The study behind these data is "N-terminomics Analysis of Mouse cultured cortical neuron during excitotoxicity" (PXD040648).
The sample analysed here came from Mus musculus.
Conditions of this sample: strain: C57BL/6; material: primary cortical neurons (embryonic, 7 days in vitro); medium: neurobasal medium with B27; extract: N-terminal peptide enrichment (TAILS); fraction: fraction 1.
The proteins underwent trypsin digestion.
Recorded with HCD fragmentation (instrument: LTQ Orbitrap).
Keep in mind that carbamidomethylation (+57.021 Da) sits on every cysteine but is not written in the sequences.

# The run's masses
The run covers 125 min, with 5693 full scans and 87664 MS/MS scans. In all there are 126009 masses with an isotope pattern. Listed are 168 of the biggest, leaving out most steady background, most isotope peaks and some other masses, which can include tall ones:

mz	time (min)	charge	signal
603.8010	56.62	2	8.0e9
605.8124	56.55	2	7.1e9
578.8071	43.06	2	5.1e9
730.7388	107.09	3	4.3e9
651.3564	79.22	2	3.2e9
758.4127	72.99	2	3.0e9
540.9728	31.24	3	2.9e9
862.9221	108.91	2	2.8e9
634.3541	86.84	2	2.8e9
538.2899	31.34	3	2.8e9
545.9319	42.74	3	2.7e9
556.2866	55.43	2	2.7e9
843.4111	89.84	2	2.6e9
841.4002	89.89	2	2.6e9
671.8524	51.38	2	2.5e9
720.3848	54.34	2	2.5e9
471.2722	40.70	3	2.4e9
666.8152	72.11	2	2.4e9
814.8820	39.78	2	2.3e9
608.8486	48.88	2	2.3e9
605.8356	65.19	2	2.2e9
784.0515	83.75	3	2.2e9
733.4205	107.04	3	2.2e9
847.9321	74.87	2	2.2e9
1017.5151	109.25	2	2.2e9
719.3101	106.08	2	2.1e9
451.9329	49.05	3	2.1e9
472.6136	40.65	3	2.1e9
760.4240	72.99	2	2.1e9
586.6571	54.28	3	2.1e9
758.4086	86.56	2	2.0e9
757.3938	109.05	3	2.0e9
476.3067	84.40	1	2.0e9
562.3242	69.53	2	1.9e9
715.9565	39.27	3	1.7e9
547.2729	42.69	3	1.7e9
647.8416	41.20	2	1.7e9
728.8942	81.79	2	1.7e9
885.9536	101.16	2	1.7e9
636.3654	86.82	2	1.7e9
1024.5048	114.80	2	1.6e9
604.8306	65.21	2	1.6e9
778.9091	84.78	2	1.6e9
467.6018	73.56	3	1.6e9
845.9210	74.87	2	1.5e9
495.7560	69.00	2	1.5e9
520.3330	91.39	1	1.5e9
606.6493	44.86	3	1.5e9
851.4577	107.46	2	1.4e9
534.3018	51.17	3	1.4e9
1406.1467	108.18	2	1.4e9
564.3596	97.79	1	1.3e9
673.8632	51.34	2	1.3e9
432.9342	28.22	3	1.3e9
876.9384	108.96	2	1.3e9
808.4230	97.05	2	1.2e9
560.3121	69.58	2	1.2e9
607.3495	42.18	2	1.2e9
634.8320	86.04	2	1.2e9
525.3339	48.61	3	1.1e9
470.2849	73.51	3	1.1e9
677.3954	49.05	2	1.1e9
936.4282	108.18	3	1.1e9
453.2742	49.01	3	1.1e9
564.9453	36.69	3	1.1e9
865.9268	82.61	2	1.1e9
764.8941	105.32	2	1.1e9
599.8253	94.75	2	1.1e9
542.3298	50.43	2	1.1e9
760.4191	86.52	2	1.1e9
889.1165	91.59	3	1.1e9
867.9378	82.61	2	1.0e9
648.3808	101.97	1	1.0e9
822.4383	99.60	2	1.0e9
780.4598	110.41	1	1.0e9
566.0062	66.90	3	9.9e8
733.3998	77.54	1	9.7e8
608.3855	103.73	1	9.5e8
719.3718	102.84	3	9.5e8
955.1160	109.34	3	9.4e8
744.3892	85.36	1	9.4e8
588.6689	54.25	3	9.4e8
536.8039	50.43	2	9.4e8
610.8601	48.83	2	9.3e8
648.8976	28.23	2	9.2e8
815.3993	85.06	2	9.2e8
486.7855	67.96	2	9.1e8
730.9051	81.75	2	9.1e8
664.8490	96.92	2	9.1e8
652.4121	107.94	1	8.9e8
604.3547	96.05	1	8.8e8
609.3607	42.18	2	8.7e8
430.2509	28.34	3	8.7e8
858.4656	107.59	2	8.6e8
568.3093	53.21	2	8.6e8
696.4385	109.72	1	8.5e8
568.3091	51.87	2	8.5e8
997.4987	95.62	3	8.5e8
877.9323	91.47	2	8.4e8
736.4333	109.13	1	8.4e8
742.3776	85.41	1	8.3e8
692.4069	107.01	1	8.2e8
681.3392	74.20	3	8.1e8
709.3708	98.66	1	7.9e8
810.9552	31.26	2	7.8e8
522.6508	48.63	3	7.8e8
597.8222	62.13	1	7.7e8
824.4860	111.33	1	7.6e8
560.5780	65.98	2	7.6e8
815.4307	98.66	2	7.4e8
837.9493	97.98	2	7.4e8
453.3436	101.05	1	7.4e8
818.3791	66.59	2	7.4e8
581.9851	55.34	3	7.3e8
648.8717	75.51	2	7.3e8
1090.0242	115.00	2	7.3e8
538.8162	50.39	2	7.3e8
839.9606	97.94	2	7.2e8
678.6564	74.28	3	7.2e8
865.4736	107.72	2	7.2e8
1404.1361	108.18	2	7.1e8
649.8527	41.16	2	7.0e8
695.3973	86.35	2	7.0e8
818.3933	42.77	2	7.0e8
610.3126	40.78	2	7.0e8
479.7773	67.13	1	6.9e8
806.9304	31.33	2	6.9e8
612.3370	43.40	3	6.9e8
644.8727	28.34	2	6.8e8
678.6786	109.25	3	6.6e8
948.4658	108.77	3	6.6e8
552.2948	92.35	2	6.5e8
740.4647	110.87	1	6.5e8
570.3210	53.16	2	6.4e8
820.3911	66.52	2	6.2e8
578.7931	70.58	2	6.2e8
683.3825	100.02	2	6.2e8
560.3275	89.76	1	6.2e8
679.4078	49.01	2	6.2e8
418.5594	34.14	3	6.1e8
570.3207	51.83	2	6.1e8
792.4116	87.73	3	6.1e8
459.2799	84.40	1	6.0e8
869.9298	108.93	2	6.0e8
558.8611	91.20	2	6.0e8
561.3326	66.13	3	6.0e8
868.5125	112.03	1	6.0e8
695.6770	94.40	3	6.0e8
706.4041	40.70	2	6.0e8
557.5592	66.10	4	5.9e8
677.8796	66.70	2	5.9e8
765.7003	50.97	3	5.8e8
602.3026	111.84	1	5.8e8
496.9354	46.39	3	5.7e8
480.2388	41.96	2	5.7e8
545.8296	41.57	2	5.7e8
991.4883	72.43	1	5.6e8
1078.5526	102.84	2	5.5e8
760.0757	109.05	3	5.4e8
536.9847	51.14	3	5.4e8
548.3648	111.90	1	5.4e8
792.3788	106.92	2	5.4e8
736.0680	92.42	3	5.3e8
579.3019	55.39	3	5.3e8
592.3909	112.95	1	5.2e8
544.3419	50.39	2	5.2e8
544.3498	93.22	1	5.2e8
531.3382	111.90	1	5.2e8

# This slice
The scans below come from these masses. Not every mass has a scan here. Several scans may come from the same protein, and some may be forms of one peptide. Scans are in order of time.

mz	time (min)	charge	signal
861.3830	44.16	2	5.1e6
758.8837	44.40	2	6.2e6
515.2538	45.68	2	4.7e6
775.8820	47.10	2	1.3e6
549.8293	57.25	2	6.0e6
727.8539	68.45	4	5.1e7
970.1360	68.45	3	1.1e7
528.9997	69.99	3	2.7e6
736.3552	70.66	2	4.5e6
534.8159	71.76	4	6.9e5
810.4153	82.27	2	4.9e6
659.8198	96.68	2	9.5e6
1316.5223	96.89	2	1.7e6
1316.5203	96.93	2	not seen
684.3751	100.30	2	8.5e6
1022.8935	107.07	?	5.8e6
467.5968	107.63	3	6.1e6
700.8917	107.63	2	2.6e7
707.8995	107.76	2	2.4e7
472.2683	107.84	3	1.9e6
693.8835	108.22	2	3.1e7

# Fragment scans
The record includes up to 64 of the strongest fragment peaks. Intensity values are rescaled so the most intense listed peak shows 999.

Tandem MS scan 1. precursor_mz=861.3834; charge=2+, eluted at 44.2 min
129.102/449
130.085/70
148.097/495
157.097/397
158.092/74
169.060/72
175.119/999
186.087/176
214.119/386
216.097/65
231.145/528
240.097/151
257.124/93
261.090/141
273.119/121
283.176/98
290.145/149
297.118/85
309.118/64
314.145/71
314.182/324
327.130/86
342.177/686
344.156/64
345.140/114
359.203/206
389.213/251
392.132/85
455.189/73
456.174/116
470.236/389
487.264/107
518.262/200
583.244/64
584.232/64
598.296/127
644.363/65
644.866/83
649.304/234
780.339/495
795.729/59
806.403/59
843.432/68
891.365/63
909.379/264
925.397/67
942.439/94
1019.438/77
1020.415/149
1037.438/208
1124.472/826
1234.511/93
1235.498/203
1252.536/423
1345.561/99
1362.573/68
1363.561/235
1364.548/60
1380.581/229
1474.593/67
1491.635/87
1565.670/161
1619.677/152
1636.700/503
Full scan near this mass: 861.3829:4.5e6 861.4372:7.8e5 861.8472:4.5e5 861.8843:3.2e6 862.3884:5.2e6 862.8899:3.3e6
Identified fragments: 175.119 = y1 +R, 290.145 = y2 +D, 389.213 = y3 +V, 518.262 = y4 +E, 649.304 = y5 +M, 780.339 = y6 +M, 909.379 = y7 +E, 455.189 = y7++, 1037.438 = y8 +Q, 1124.472 = y9 +S, 1252.536 = y10 +Q, 1380.581 = y11 +Q, 1565.670 = y13 +GQ, 1636.700 = y14 +A, 157.097 = b2 +(+28.03)-GA, 214.119 = b3 +G, 342.177 = b4 +Q, 470.236 = b5 +Q, 598.296 = b6 +Q, 942.439 = b9 +SQE, 158.092 = y1-NH3, 273.119 = y2-NH3, 891.365 = y7-H2O, 1019.438 = y8-H2O, 1020.415 = y8-NH3, 1234.511 = y10-H2O, 1235.498 = y10-NH3, 1362.573 = y11-H2O, 1363.561 = y11-NH3, 1491.635 = y12-NH3, 1619.677 = y14-NH3, 925.397 = b9-NH3, 129.102 = a2, 314.182 = a4, 186.087 = int GQ, 216.097 = int QS, 257.124 = int QQ, 261.090 = int EM, 314.145 = int GQQ, 327.130 = int SQE-H2O, 344.156 = int QQS, 345.140 = int SQE, 392.132 = int EMM
Best match: (+28.03)-GAGQQQSQEMMEVDR
Reliability: good
From: Protein phosphatase 1 regulatory subunit 7 (Ppp1r7, Q3UM45)

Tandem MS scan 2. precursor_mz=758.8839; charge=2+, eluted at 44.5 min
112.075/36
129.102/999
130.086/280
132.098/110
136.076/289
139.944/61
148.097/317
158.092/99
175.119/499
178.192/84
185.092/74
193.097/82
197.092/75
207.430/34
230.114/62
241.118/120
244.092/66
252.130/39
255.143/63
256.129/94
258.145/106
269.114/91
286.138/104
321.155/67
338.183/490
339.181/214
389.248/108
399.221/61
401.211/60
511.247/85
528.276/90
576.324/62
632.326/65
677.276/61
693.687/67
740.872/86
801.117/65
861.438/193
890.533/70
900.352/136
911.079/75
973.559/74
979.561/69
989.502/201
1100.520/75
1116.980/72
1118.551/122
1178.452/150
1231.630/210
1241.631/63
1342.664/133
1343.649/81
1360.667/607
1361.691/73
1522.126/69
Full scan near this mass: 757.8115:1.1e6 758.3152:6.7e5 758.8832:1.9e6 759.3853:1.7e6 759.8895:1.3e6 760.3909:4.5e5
Identified fragments: 175.119 = y1 +R, 389.248 = y3 +LT, 632.326 = y5 +NE, 861.438 = y7 +TQ, 989.502 = y8 +Q, 1118.551 = y9 +E, 1231.630 = y10 +L, 1360.667 = y11 +E, 286.138 = b2 +(+28.03)-QE, 399.221 = b3 +L, 528.276 = b4 +E, 1342.664 = b11, 158.092 = y1-NH3, 1100.520 = y9-H2O, 1343.649 = y11-NH3, 269.114 = b2-NH3, 511.247 = b4-NH3, 129.102 = a1, 258.145 = a2, 230.114 = int QT, 244.092 = int NE
Best match: (+28.03)-QELEQTQNELTR
Reliability: good
From: Kinesin-like protein KIF3B (Kif3b, Q61771)

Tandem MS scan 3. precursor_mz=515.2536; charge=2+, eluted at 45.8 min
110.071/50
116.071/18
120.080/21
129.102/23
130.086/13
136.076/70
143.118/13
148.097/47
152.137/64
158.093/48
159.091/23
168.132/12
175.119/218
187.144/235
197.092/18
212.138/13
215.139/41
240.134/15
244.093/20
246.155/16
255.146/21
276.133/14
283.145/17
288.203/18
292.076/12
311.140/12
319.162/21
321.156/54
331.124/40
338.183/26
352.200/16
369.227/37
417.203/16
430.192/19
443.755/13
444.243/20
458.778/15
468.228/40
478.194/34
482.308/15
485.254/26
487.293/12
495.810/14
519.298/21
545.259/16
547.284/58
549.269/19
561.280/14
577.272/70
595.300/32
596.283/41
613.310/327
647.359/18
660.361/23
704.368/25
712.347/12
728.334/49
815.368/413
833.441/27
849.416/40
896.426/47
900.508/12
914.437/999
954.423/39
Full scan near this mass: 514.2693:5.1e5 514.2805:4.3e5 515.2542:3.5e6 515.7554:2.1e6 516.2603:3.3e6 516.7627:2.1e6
Identified fragments: 175.119 = y1 +R, 338.183 = y2 +Y, 485.254 = y3 +F, 613.310 = y4 +Q, 728.334 = y5 +D, 815.368 = y6 +S, 914.437 = y7 +V, 116.071 = b1 +(+28.03)-S, 215.139 = b2 +V, 417.203 = b4 +SD, 545.259 = b5 +Q, 158.093 = y1-NH3, 321.156 = y2-NH3, 468.228 = y3-NH3, 595.300 = y4-H2O, 596.283 = y4-NH3, 896.426 = y7-H2O, 187.144 = a2, 244.093 = int DQ, 276.133 = int QF, 283.145 = int FY-CO, 311.140 = int FY, 331.124 = int SDQ, 430.192 = int VSDQ, 478.194 = int SDQF, 120.080 = F immonium, 136.076 = Y immonium
Best match: (+28.03)-SVSDQFYR
Reliability: good
From: Eukaryotic translation initiation factor 5 (Eif5, P59325)

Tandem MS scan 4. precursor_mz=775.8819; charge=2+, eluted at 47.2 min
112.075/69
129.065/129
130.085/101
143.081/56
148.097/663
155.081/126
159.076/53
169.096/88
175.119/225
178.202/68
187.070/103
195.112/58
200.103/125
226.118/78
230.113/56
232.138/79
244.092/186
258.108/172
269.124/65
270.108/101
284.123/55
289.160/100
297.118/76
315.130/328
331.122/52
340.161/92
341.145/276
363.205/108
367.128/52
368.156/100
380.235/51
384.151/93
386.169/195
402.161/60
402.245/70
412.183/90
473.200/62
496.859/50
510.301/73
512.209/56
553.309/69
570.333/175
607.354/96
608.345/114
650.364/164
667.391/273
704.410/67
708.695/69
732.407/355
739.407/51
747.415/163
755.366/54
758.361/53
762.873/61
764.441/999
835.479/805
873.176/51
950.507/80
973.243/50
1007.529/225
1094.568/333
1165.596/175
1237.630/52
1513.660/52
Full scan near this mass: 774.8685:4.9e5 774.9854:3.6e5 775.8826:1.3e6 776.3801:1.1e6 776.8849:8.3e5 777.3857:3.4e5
Identified fragments: 175.119 = y1 +R, 232.138 = y2 +G, 289.160 = y3 +G, 402.245 = y4 +L, 570.333 = y6 +PA, 667.391 = y7 +P, 764.441 = y8 +P, 835.479 = y9 +A, 950.507 = y10 +D, 1007.529 = y11 +G, 1094.568 = y12 +S, 1165.596 = y13 +A, 129.065 = b2 +AG, 200.103 = b3 +A, 315.130 = b4 +D, 386.169 = b5 +A, 553.309 = y6-NH3, 650.364 = y7-NH3, 747.415 = y8-NH3, 297.118 = b4-H2O, 368.156 = b5-H2O, 143.081 = int AA, 159.076 = int AS, 169.096 = int AP, 187.070 = int AD, 195.112 = int PP, 230.113 = int AAS, 244.092 = int GAD, 258.108 = int ADA, 284.123 = int DAP, 331.122 = int ASGD, 341.145 = int GDAP, 363.205 = int APPP
Best match: AGADAASGDAPPPALGGR
Reliability: firm
From: Inactive phospholipase C-like protein 1 (Plcl1, Q3USB7)

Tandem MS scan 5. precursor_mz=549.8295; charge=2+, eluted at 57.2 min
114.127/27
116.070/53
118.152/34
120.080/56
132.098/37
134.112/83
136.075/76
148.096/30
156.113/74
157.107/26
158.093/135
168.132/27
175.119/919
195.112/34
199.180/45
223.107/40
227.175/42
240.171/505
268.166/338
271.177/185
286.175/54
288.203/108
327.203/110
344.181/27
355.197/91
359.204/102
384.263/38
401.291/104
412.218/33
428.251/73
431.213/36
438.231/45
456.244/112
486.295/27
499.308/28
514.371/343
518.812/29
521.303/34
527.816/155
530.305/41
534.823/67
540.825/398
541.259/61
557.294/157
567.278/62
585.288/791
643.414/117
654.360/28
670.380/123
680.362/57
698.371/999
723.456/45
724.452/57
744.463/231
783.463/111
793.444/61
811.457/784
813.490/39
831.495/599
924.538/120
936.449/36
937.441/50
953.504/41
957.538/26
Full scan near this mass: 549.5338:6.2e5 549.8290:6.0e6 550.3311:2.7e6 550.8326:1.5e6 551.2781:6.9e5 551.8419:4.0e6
Identified fragments: none made
Best match: no confident match

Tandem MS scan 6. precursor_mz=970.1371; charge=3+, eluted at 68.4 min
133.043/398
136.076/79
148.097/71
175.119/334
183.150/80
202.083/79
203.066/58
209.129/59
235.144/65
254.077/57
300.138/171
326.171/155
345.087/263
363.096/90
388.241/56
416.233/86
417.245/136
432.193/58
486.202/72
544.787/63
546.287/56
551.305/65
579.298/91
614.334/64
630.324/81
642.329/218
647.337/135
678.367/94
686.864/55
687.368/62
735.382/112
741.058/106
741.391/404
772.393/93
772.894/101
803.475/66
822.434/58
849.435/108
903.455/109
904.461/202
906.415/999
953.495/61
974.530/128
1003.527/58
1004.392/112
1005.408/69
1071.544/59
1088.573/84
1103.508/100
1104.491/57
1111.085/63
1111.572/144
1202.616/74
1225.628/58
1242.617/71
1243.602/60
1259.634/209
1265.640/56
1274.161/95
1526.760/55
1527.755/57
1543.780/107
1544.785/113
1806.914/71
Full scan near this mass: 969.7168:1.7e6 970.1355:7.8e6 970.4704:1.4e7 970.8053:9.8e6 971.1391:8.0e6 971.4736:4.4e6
Identified fragments: 175.119 = y1 +R, 417.245 = y3 +LE, 209.129 = y3++, 546.287 = y4 +E, 647.337 = y5 +T, 803.475 = y6 +K(+28.03), 974.530 = y8 +GN, 1088.573 = y9 +N, 544.787 = y9++, 1202.616 = y10 +N, 1259.634 = y11 +G, 630.324 = y11++, 686.864 = y12++ +L, 1543.780 = y14 +GN, 772.393 = y14++, 903.455 = y16++ +YV, 1111.085 = y19++ +CK(+28.03)V, 849.435 = y22+++ +PLD, 203.066 = b2 +DS, 363.096 = b3 +C, 1071.544 = y9-NH3, 1242.617 = y11-NH3, 735.382 = y13-NH3++, 1526.760 = y14-NH3, 345.087 = b3-H2O, 326.171 = int PLD, 416.233 = int CK(+28.03)V, 432.193 = int DCK(+28.03), 486.202 = int CPLD, 579.298 = int CK(+28.03)VY, 642.329 = int PLDCK(+28.03), 133.043 = C(cam) immonium, 136.076 = Y immonium, 687.368 = y12++ M+1, 772.894 = y14++ M+1, 1527.755 = y14-NH3 M+1, 1544.785 = y14 M+1
Best match: DSCPLDCK(+28.03)VYVGNLGNNGNK(+28.03)TELER
Reliability: good
From: Serine/arginine-rich splicing factor 3 (Srsf3, P84104)

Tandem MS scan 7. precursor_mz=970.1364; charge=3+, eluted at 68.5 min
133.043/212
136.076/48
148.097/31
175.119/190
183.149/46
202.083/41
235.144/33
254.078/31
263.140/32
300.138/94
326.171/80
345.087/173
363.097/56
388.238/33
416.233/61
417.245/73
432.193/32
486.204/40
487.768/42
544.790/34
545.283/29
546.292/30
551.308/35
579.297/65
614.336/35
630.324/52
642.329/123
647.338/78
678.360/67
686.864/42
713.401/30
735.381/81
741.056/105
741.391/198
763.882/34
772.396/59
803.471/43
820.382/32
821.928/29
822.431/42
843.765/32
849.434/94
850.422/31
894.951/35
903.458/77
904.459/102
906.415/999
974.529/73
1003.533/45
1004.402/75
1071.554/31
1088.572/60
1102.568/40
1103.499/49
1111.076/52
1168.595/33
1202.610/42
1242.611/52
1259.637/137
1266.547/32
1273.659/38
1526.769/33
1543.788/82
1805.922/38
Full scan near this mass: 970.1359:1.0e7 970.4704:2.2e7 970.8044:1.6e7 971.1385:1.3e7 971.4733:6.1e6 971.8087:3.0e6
The same precursor as scan 6 and at about the same time. Recurring here: that scan's y10, y11, y11++, y12++, y14, y14++, y16++ and y19++.
Identified fragments: 175.119 = y1 +R, 417.245 = y3 +LE, 546.292 = y4 +E, 647.338 = y5 +T, 803.471 = y6 +K(+28.03), 974.529 = y8 +GN, 487.768 = y8++, 1088.572 = y9 +N, 544.790 = y9++, 1202.610 = y10 +N, 1259.637 = y11 +G, 630.324 = y11++, 686.864 = y12++ +L, 1543.788 = y14 +GN, 772.396 = y14++, 821.928 = y15++ +V, 1805.922 = y16 +Y, 903.458 = y16++, 1111.076 = y19++ +CK(+28.03)V, 1168.595 = y20++ +D, 1273.659 = y22++ +PL, 363.097 = b3 +DSC, 1103.499 = b9, 1266.547 = b10 +Y, 1071.554 = y9-NH3, 1242.611 = y11-NH3, 678.360 = y12-NH3++, 735.381 = y13-NH3++, 1526.769 = y14-NH3, 763.882 = y14-NH3++, 894.951 = y16-NH3++, 1102.568 = y19-NH3++, 345.087 = b3-H2O, 235.144 = int VY-CO, 263.140 = int VY, 326.171 = int PLD, 416.233 = int CK(+28.03)V, 432.193 = int DCK(+28.03), 486.204 = int CPLD, 579.297 = int CK(+28.03)VY, 642.329 = int PLDCK(+28.03), 133.043 = C(cam) immonium, 136.076 = Y immonium, 822.431 = y15++ M+1
Best match: DSCPLDCK(+28.03)VYVGNLGNNGNK(+28.03)TELER
Reliability: good
From: Serine/arginine-rich splicing factor 3 (Srsf3, P84104)

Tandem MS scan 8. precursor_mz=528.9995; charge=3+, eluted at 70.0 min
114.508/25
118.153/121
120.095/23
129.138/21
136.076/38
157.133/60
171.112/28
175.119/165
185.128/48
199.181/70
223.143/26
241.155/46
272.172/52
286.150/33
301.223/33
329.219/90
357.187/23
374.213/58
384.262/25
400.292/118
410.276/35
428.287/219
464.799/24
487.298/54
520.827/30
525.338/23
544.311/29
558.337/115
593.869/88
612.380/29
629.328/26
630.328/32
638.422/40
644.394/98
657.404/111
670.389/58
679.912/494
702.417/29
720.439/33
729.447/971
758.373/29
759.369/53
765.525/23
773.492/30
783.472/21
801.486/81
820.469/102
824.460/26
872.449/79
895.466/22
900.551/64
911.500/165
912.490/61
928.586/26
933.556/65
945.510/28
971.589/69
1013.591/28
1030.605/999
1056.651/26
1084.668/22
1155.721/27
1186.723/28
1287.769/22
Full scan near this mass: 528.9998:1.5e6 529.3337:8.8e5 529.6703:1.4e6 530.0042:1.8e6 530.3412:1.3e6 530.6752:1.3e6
Identified fragments: 175.119 = y1 +R, 374.213 = y3 +AQ, 487.298 = y4 +L, 558.337 = y5 +A, 657.404 = y6 +V, 820.469 = y7 +Y, 933.556 = y8 +L, 1030.605 = y9 +P, 1186.723 = y10 +K(+28.03), 593.869 = y10++, 1287.769 = y11 +T, 644.394 = y11++, 765.525 = b7, 928.586 = b8 +Y, 464.799 = b8++, 286.150 = y2-NH3, 357.187 = y3-NH3, 544.311 = int PLYVA, 136.076 = Y immonium
Best match: (+28.03)-IVGTK(+28.03)PLYVALAQR
Reliability: good
From: Polyadenylate-binding protein 1-like (Pabpc1l, A2A5N3)

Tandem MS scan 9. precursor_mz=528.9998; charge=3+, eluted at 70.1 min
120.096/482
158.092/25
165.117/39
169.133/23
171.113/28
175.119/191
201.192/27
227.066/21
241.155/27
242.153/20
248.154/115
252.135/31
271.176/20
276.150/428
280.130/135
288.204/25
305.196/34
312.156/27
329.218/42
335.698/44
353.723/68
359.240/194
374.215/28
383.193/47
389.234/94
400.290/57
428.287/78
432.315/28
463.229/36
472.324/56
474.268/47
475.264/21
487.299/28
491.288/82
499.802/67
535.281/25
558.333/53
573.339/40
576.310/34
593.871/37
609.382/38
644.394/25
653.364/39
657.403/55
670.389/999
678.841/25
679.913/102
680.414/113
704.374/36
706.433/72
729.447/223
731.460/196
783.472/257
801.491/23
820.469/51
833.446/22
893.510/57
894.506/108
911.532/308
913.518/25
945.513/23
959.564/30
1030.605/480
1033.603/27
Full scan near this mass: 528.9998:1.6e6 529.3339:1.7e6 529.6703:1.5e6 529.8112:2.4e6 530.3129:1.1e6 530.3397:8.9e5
Same precursor as scan 8 and at about the same time. The peaks in common include that scan's y3, y4, y5, y6, y7, y9, y10++ and y11++.
Identified fragments: 175.119 = y1 +R, 374.215 = y3 +AQ, 487.299 = y4 +L, 558.333 = y5 +A, 657.403 = y6 +V, 820.469 = y7 +Y, 1030.605 = y9 +PL, 593.871 = y10++ +K(+28.03), 644.394 = y11++ +T, 158.092 = y1-NH3
Best match: (+28.03)-IVGTK(+28.03)PLYVALAQR
Reliability: good
From: Polyadenylate-binding protein 1-like (Pabpc1l, A2A5N3)

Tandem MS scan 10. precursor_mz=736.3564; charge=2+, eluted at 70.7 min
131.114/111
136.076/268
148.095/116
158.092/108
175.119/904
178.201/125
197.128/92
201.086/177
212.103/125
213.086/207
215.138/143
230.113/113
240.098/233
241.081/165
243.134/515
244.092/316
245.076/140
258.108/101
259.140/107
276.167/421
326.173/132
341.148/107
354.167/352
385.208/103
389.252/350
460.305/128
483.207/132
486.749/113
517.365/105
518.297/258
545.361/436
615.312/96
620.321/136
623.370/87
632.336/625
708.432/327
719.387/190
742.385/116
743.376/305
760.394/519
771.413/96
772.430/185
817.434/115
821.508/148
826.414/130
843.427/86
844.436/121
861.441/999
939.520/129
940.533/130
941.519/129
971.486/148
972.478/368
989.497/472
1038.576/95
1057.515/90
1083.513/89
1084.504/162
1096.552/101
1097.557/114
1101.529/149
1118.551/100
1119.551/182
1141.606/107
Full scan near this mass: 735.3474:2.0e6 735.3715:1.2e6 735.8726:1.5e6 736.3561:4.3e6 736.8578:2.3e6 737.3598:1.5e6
Relative to scan 2, this peptide measures about 45.06 Da lighter. Shared peaks include scan 2's y1, y3, y5, y7, y8 and y9. Shifted by that mass: scan 2's b2 to 241.081, b3 to 354.167.
Identified fragments: 175.119 = y1 +R, 276.167 = y2 +T, 389.252 = y3 +L, 518.297 = y4 +E, 632.336 = y5 +N, 760.394 = y6 +Q, 861.441 = y7 +T, 989.497 = y8 +Q, 1118.551 = y9 +E, 241.081 = b2 +(-17.03)-QE, 354.167 = b3 +L, 483.207 = b4 +E, 158.092 = y1-NH3, 259.140 = y2-NH3, 615.312 = y5-NH3, 742.385 = y6-H2O, 743.376 = y6-NH3, 843.427 = y7-H2O, 971.486 = y8-H2O, 972.478 = y8-NH3, 486.749 = y8-NH3++, 1101.529 = y9-NH3, 213.086 = a2, 326.173 = a3, 197.128 = int LT-H2O, 212.103 = int QT-H2O, 215.138 = int LT, 230.113 = int QT, 240.098 = int EQ-H2O, 243.134 = int EL, 244.092 = int NE, 258.108 = int EQ
Best match: (-17.03)-QELEQTQNELTR
Reliability: firm
From: Kinesin-like protein KIF3B (Kif3b, Q61771)

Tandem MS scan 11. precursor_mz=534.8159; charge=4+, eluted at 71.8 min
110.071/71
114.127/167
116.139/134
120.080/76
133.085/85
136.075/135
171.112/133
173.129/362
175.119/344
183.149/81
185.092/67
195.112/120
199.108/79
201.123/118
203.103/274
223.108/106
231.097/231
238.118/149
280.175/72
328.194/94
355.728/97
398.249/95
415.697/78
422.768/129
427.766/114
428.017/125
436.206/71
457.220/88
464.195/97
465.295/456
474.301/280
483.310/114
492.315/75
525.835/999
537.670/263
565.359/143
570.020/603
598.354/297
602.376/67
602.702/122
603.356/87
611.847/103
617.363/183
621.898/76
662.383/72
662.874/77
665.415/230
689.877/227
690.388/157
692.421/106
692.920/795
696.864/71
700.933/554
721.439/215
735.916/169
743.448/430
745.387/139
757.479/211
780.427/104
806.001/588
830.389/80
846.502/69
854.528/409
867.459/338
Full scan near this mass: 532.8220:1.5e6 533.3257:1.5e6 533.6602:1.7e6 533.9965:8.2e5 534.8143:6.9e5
Identified fragments: 175.119 = y1 +R, 565.359 = y10++, 621.898 = y11++ +L, 665.415 = y12++ +S, 700.933 = y13++ +A, 757.479 = y14++ +L, 806.001 = y15++ +P, 537.670 = y15+++, 854.528 = y16++ +P, 570.020 = y16+++, 602.376 = y17+++ +P, 231.097 = b2 +TE, 692.421 = y13-NH3++, 203.103 = a2
Best match: TETPPPLASLNVSK(+28.03)LASK(+28.03)AR
Reliability: fair
From: Protein LSM12 (Lsm12, Q9D0R8), if the peptide is right

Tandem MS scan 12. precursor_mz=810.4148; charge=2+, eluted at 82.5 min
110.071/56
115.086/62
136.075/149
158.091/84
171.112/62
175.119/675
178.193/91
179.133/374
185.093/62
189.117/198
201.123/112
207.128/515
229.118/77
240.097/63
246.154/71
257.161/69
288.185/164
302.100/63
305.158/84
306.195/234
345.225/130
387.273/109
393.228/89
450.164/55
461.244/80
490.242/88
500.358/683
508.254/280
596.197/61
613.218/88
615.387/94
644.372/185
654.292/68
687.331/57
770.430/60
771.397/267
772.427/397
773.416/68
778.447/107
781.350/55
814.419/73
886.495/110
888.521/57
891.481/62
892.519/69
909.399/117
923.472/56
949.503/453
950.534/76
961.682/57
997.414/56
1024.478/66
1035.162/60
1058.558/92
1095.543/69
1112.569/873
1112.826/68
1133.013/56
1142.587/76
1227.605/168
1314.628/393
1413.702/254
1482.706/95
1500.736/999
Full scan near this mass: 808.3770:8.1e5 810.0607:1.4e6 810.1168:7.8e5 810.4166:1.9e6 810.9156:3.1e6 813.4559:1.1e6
Identified fragments: 175.119 = y1 +R, 387.273 = y3 +IV, 500.358 = y4 +I, 615.387 = y5 +D, 778.447 = y6 +Y, 949.503 = y8 +GN, 1112.569 = y9 +Y, 1227.605 = y10 +D, 1314.628 = y11 +S, 1413.702 = y12 +V, 1500.736 = y13 +S, 207.128 = b2 +(+32.06)-SS, 306.195 = b3 +V, 393.228 = b4 +S, 508.254 = b5 +D, 158.091 = y1-NH3, 257.161 = y2-NH3, 1095.543 = y9-NH3, 1482.706 = y13-H2O, 189.117 = b2-H2O, 288.185 = b3-H2O, 490.242 = b5-H2O, 179.133 = a2, 201.123 = int DI-CO, 229.118 = int DI, 450.164 = int DYGN, 136.075 = Y immonium
Best match: (+32.06)-SSVSDYGNYDIIVR
Reliability: good
From: Sphingosine 1-phosphate receptor 1 (S1pr1, O08530)

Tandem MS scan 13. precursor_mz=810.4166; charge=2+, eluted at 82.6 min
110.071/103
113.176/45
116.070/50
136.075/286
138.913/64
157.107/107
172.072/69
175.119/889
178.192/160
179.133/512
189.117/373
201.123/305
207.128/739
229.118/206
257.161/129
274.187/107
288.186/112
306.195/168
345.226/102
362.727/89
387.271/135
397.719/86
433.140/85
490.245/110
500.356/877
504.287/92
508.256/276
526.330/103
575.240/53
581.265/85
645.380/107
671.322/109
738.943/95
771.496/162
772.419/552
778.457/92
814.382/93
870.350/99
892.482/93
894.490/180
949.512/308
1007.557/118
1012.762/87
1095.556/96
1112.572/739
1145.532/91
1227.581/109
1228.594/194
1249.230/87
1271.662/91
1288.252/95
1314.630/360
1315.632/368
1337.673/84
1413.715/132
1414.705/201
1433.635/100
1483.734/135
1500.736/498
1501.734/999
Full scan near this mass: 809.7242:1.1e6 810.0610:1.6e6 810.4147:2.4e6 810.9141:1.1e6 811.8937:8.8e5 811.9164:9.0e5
Same precursor as scan 12 and at about the same time. Recurring here: scan 12's y3, y4, y6, y8, y9, y11, y12 and y13.
Identified fragments: 175.119 = y1 +R, 274.187 = y2 +V, 387.271 = y3 +I, 500.356 = y4 +I, 778.457 = y6 +YD, 892.482 = y7 +N, 949.512 = y8 +G, 1112.572 = y9 +Y, 1314.630 = y11 +SD, 1413.715 = y12 +V, 1500.736 = y13 +S, 207.128 = b2 +(+32.06)-SS, 306.195 = b3 +V, 508.256 = b5 +SD, 671.322 = b6 +Y, 157.107 = y1-H2O, 257.161 = y2-NH3, 1095.556 = y9-NH3, 189.117 = b2-H2O, 288.186 = b3-H2O, 490.245 = b5-H2O, 179.133 = a2, 172.072 = int GN, 201.123 = int DI-CO, 229.118 = int DI, 136.075 = Y immonium, 1315.632 = y11 M+1
Best match: (+32.06)-SSVSDYGNYDIIVR
Reliability: good
From: Sphingosine 1-phosphate receptor 1 (S1pr1, O08530)

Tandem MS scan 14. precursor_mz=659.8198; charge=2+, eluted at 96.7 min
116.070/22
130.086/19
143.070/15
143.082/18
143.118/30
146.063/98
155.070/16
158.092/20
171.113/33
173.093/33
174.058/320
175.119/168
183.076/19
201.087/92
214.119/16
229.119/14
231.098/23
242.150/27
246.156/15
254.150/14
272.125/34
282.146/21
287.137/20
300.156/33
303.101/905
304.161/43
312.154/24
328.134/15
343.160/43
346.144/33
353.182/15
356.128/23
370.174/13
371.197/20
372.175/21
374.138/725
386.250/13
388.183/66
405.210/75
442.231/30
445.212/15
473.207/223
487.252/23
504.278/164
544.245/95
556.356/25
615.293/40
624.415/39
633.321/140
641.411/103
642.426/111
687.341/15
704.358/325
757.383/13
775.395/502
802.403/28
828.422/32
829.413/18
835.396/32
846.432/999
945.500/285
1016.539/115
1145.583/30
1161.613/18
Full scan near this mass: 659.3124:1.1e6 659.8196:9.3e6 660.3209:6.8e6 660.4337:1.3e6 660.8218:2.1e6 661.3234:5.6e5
Identified fragments: 175.119 = y1 +R, 304.161 = y2 +E, 405.210 = y3 +T, 504.278 = y4 +V, 633.321 = y5 +E, 704.358 = y6 +A, 775.395 = y7 +A, 846.432 = y8 +A, 945.500 = y9 +V, 1016.539 = y10 +A, 1145.583 = y11 +E, 174.058 = b1 +(+42.01)-M, 303.101 = b2 +E, 374.138 = b3 +A, 473.207 = b4 +V, 544.245 = b5 +A, 158.092 = y1-NH3, 287.137 = y2-NH3, 388.183 = y3-NH3, 487.252 = y4-NH3, 757.383 = y7-H2O, 828.422 = y8-H2O, 829.413 = y8-NH3, 356.128 = b3-H2O, 146.063 = a1, 346.144 = a3, 445.212 = a4, 143.082 = int AA, 143.118 = int AV-CO, 171.113 = int AV, 173.093 = int EA-CO, 183.076 = int EA-H2O, 201.087 = int EA, 214.119 = int AAA, 229.119 = int EV, 231.098 = int TE, 242.150 = int AVA, 272.125 = int AAE, 282.146 = int EAV-H2O, 300.156 = int EAV, 343.160 = int AAAE
Best match: (+42.01)-MEAVAAAEVTER
Reliability: firm
From: Coiled-coil domain-containing protein 97 (Ccdc97, Q9DBT3)

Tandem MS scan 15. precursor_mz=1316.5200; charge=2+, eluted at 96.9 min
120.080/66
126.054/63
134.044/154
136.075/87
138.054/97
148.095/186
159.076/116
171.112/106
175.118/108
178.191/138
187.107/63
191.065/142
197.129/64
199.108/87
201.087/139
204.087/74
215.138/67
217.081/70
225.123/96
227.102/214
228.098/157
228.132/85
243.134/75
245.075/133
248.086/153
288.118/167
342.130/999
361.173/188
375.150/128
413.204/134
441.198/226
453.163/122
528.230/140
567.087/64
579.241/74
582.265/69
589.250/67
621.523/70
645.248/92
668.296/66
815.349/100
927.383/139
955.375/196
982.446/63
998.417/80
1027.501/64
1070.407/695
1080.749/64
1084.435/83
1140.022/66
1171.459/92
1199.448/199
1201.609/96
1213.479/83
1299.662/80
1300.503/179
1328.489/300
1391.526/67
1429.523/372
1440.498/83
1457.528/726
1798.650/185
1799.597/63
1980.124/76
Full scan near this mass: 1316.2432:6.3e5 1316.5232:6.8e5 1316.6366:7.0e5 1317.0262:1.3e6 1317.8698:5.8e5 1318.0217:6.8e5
Identified fragments: 134.044 = y1 +D, 191.065 = y2 +G, 248.086 = y3 +G, 361.173 = y4 +L, 245.075 = b2 +DE, 645.248 = b5 +EDR, 955.375 = b7 +YF, 1070.407 = b8 +D, 1199.448 = b9 +E, 1328.489 = b10 +E, 1457.528 = b11 +E, 1798.650 = b14 +PED, 1440.498 = b11-NH3, 217.081 = a2, 927.383 = a7, 228.132 = int LGG, 288.118 = int SAE, 342.130 = int PED, 375.150 = int SSAE, 441.198 = int PEDV, 528.230 = int PEDVS, 582.265 = int DRYF, 120.080 = F immonium, 136.075 = Y immonium
Best match: DEEDRYFDEEEPEDVSSAELGGD
Reliability: firm
From: Coiled-coil domain-containing protein 97 (Ccdc97, Q9DBT3)

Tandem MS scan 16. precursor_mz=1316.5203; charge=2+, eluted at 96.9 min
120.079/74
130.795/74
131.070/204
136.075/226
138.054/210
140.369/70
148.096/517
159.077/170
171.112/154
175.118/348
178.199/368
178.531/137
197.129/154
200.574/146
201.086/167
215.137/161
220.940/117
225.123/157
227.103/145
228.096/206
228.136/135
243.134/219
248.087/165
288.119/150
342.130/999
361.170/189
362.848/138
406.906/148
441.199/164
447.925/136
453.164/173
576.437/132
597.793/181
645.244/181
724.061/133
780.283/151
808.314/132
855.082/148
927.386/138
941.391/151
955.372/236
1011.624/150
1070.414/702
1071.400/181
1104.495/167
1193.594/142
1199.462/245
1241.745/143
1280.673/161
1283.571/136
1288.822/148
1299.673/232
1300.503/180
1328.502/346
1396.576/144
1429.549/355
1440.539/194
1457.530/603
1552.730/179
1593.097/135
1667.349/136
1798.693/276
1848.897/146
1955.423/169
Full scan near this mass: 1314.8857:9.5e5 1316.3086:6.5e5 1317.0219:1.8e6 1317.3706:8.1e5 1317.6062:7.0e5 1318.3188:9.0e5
The same precursor as scan 15 and at about the same time. Recurring here: that scan's b5, b7, b8, b9, b10, b11, y3 and y4.
Identified fragments: 248.087 = y3 +GGD, 361.170 = y4 +L, 645.244 = b5, 808.314 = b6 +Y, 955.372 = b7 +F, 1070.414 = b8 +D, 1199.462 = b9 +E, 1328.502 = b10 +E, 1457.530 = b11 +E, 927.386 = a7, 228.136 = int LGG, 288.119 = int SAE, 342.130 = int PED, 441.199 = int PEDV, 120.079 = F immonium, 136.075 = Y immonium
Best match: DEEDRYFDEEEPEDVSSAELGGD
Reliability: good
From: Coiled-coil domain-containing protein 97 (Ccdc97, Q9DBT3)

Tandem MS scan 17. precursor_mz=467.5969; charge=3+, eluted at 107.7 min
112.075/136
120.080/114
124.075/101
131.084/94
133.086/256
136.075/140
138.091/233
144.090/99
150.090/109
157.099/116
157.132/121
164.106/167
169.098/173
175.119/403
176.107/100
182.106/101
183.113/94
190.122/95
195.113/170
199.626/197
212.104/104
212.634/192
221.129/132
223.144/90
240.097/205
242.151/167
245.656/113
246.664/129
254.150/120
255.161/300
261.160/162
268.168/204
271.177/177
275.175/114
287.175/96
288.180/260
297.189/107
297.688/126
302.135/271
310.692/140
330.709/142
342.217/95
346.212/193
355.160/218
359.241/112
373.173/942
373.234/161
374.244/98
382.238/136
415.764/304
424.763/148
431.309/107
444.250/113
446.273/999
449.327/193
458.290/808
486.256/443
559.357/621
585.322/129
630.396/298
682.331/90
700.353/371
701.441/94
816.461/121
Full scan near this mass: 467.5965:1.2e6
Identified fragments: 175.119 = y1 +R, 359.241 = y3 +AL, 446.273 = y4 +S, 559.357 = y5 +L, 630.396 = y6 +A, 816.461 = y8 +DA, 302.135 = b3 +TGE(+14.02), 373.173 = b4 +A, 486.256 = b5 +I, 585.322 = b6 +V, 700.353 = b7 +D, 271.177 = y2-NH3, 342.217 = y3-NH3, 355.160 = b4-H2O, 131.084 = a2
Best match: TGE(+14.02)AIVDAALSALR
Reliability: good
From: Protein disulfide-isomerase A6 (Pdia6, Q922R8)

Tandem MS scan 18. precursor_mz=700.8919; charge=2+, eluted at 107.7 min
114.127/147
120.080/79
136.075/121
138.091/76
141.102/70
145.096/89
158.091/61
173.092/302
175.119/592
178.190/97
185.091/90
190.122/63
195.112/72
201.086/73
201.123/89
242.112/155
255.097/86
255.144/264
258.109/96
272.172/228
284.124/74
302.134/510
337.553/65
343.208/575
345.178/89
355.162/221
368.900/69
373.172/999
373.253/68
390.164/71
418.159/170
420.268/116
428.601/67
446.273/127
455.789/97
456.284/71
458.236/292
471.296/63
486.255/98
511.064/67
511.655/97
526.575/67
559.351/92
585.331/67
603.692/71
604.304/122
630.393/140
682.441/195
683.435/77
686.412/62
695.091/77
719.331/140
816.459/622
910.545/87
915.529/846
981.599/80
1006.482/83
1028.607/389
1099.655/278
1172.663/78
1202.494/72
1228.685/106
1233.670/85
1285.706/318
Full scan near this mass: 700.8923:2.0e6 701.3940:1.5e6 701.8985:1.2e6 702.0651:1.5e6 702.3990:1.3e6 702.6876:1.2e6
Same neutral mass and time as scan 17, whose b3, b4, b5, b6, y4, y5, y6 and y8 are here too. So it is probably the same peptide, although on its own this scan gives no match.
Identified fragments: none made
Best match: not identified

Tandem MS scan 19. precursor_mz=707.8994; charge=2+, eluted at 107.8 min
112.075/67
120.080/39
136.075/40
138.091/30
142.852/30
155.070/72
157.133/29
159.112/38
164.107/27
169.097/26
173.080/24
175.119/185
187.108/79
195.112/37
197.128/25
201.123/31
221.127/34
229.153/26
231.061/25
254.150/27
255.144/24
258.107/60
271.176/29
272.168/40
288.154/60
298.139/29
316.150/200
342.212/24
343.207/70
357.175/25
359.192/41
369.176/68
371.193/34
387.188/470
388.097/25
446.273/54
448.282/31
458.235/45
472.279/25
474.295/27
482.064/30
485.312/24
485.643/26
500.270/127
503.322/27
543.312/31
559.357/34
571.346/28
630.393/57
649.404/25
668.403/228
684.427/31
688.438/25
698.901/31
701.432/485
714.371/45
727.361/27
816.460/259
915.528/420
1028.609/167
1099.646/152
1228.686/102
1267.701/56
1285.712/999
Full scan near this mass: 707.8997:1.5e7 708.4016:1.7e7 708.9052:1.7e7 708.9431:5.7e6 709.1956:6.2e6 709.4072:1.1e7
Compared with scan 17, this peptide measures about 14.02 Da heavier. Recurring here: that scan's y1, y4, y5, y6 and y8. Shifted by that mass: that scan's b3 to 316.150, b4 to 387.188, b5 to 500.270, b7 to 714.371.
Identified fragments: 175.119 = y1 +R, 446.273 = y4 +SAL, 559.357 = y5 +L, 630.393 = y6 +A, 701.432 = y7 +A, 816.460 = y8 +D, 915.528 = y9 +V, 1028.609 = y10 +I, 1099.646 = y11 +A, 1228.686 = y12 +E, 1285.712 = y13 +G, 187.108 = b2 +(+28.03)-TG, 316.150 = b3 +E, 387.188 = b4 +A, 500.270 = b5 +I, 714.371 = b7 +VD, 271.176 = y2-NH3, 342.212 = y3-NH3, 1267.701 = y13-H2O, 169.097 = b2-H2O, 298.139 = b3-H2O, 369.176 = b4-H2O, 159.112 = a2, 288.154 = a3, 359.192 = a4, 472.279 = a5, 698.901 = p-H2O++, 201.123 = int LS, 258.107 = int GEA, 357.175 = int VDAA, 371.193 = int GEAI
Best match: (+28.03)-TGEAIVDAALSALR
Reliability: good
From: Protein disulfide-isomerase A6 (Pdia6, Q922R8)

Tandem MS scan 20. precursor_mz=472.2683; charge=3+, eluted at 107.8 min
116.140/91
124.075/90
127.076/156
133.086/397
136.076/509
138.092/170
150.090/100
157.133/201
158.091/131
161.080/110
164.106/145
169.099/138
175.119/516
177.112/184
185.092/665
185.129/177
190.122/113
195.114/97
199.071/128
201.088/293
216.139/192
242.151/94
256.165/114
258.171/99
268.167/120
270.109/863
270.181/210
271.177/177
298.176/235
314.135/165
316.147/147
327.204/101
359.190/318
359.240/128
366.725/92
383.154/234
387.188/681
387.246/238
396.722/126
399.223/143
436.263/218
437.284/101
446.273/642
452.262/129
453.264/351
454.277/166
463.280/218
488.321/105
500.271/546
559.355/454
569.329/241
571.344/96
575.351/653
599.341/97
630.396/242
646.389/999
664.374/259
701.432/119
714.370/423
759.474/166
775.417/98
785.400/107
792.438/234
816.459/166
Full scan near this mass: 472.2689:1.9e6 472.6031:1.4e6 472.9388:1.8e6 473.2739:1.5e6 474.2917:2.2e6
The same neutral mass as scan 19, at another charge and at about the same time. Recurring here: scan 19's b5, b7, y1, y4, y5, y6, y7 and y8.
Identified fragments: 175.119 = y1 +R, 359.240 = y3 +AL, 446.273 = y4 +S, 559.355 = y5 +L, 630.396 = y6 +A, 701.432 = y7 +A, 816.459 = y8 +D, 316.147 = b3 +(+28.03)-TGE, 387.188 = b4 +A, 500.271 = b5 +I, 599.341 = b6 +V, 714.370 = b7 +D, 785.400 = b8 +A, 158.091 = y1-NH3, 271.177 = y2-NH3, 169.099 = b2-H2O, 359.190 = a4, 571.344 = a6, 256.165 = int AAL, 399.223 = int AIVD
Best match: (+28.03)-TGEAIVDAALSALR
Reliability: good
From: Protein disulfide-isomerase A6 (Pdia6, Q922R8)

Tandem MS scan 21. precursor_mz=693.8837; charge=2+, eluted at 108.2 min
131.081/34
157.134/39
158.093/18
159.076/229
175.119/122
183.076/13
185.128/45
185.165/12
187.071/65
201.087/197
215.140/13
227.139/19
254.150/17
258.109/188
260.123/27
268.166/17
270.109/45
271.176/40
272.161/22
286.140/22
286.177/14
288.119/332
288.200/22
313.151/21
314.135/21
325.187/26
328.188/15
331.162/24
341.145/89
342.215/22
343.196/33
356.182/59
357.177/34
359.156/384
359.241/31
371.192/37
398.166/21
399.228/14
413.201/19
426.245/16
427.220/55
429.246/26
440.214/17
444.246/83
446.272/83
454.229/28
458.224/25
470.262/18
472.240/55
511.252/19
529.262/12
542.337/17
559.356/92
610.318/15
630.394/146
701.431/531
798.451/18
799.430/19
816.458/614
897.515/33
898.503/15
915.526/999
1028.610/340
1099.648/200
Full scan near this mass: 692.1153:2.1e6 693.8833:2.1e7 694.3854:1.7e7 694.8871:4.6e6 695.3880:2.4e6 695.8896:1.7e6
Against scan 17, this peptide measures about 14.02 Da lighter. Shared peaks include that scan's y1, y3, y4, y5, y6 and y8. Moved by the same mass: scan 17's b3 to 288.119, b4 to 359.156, b5 to 472.240.
Identified fragments: 175.119 = y1 +R, 288.200 = y2 +L, 359.241 = y3 +A, 446.272 = y4 +S, 559.356 = y5 +L, 630.394 = y6 +A, 701.431 = y7 +A, 816.458 = y8 +D, 915.526 = y9 +V, 1028.610 = y10 +I, 1099.648 = y11 +A, 159.076 = b2 +TG, 288.119 = b3 +E, 359.156 = b4 +A, 472.240 = b5 +I, 158.093 = y1-NH3, 271.176 = y2-NH3, 342.215 = y3-NH3, 429.246 = y4-NH3, 798.451 = y8-H2O, 799.430 = y8-NH3, 897.515 = y9-H2O, 898.503 = y9-NH3, 270.109 = b3-H2O, 341.145 = b4-H2O, 454.229 = b5-H2O, 131.081 = a2, 260.123 = a3, 331.162 = a4, 444.246 = a5, 157.134 = int AI-CO, 183.076 = int EA-H2O, 185.128 = int AI, 187.071 = int GE, 201.087 = int EA, 254.150 = int ALS-H2O, 258.109 = int GEA, 272.161 = int ALS, 286.140 = int VDA, 328.188 = int IVD, 343.196 = int AALS, 357.177 = int VDAA, 371.192 = int GEAI
Best match: TGEAIVDAALSALR
Reliability: firm
From: Protein disulfide-isomerase A6 (Pdia6, Q922R8)

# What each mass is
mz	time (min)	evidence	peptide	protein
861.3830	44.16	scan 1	(+28.03)-GAGQQQSQEMMEVDR	Ppp1r7
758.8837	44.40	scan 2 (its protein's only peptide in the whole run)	(+28.03)-QELEQTQNELTR	Kif3b (rests on one peptide)
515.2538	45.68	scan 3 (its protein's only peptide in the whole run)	(+28.03)-SVSDQFYR	Eif5 (rests on one peptide)
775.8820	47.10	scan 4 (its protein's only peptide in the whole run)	AGADAASGDAPPPALGGR	Plcl1 (rests on one peptide)
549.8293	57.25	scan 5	unknown	-
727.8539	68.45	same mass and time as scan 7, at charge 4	DSCPLDCK(+28.03)VYVGNLGNNGNK(+28.03)TELER	Srsf3
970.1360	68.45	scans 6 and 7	DSCPLDCK(+28.03)VYVGNLGNNGNK(+28.03)TELER	Srsf3
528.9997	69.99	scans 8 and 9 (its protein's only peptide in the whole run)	(+28.03)-IVGTK(+28.03)PLYVALAQR	Pabpc1l (rests on one peptide)
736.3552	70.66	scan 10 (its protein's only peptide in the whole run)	(-17.03)-QELEQTQNELTR	Kif3b (rests on one peptide)
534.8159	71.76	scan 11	TETPPPLASLNVSK(+28.03)LASK(+28.03)AR (uncertain)	Lsm12, if the peptide is right
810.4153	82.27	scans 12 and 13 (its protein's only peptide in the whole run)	(+32.06)-SSVSDYGNYDIIVR	S1pr1 (rests on one peptide)
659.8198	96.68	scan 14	(+42.01)-MEAVAAAEVTER	Ccdc97
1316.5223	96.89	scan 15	DEEDRYFDEEEPEDVSSAELGGD	Ccdc97
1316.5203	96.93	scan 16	DEEDRYFDEEEPEDVSSAELGGD	Ccdc97
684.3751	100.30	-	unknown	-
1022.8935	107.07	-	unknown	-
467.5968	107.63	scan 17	TGE(+14.02)AIVDAALSALR	Pdia6
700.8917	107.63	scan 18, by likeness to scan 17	TGE(+14.02)AIVDAALSALR	Pdia6
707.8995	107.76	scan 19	(+28.03)-TGEAIVDAALSALR	Pdia6
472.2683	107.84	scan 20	(+28.03)-TGEAIVDAALSALR	Pdia6
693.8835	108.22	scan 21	TGEAIVDAALSALR	Pdia6

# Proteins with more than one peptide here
- Scans 14, 15 and 16: 2 peptides of Coiled-coil domain-containing protein 97 (Ccdc97, Q9DBT3). These scans cover residues 1-12 and 318-340 of its 340 residues.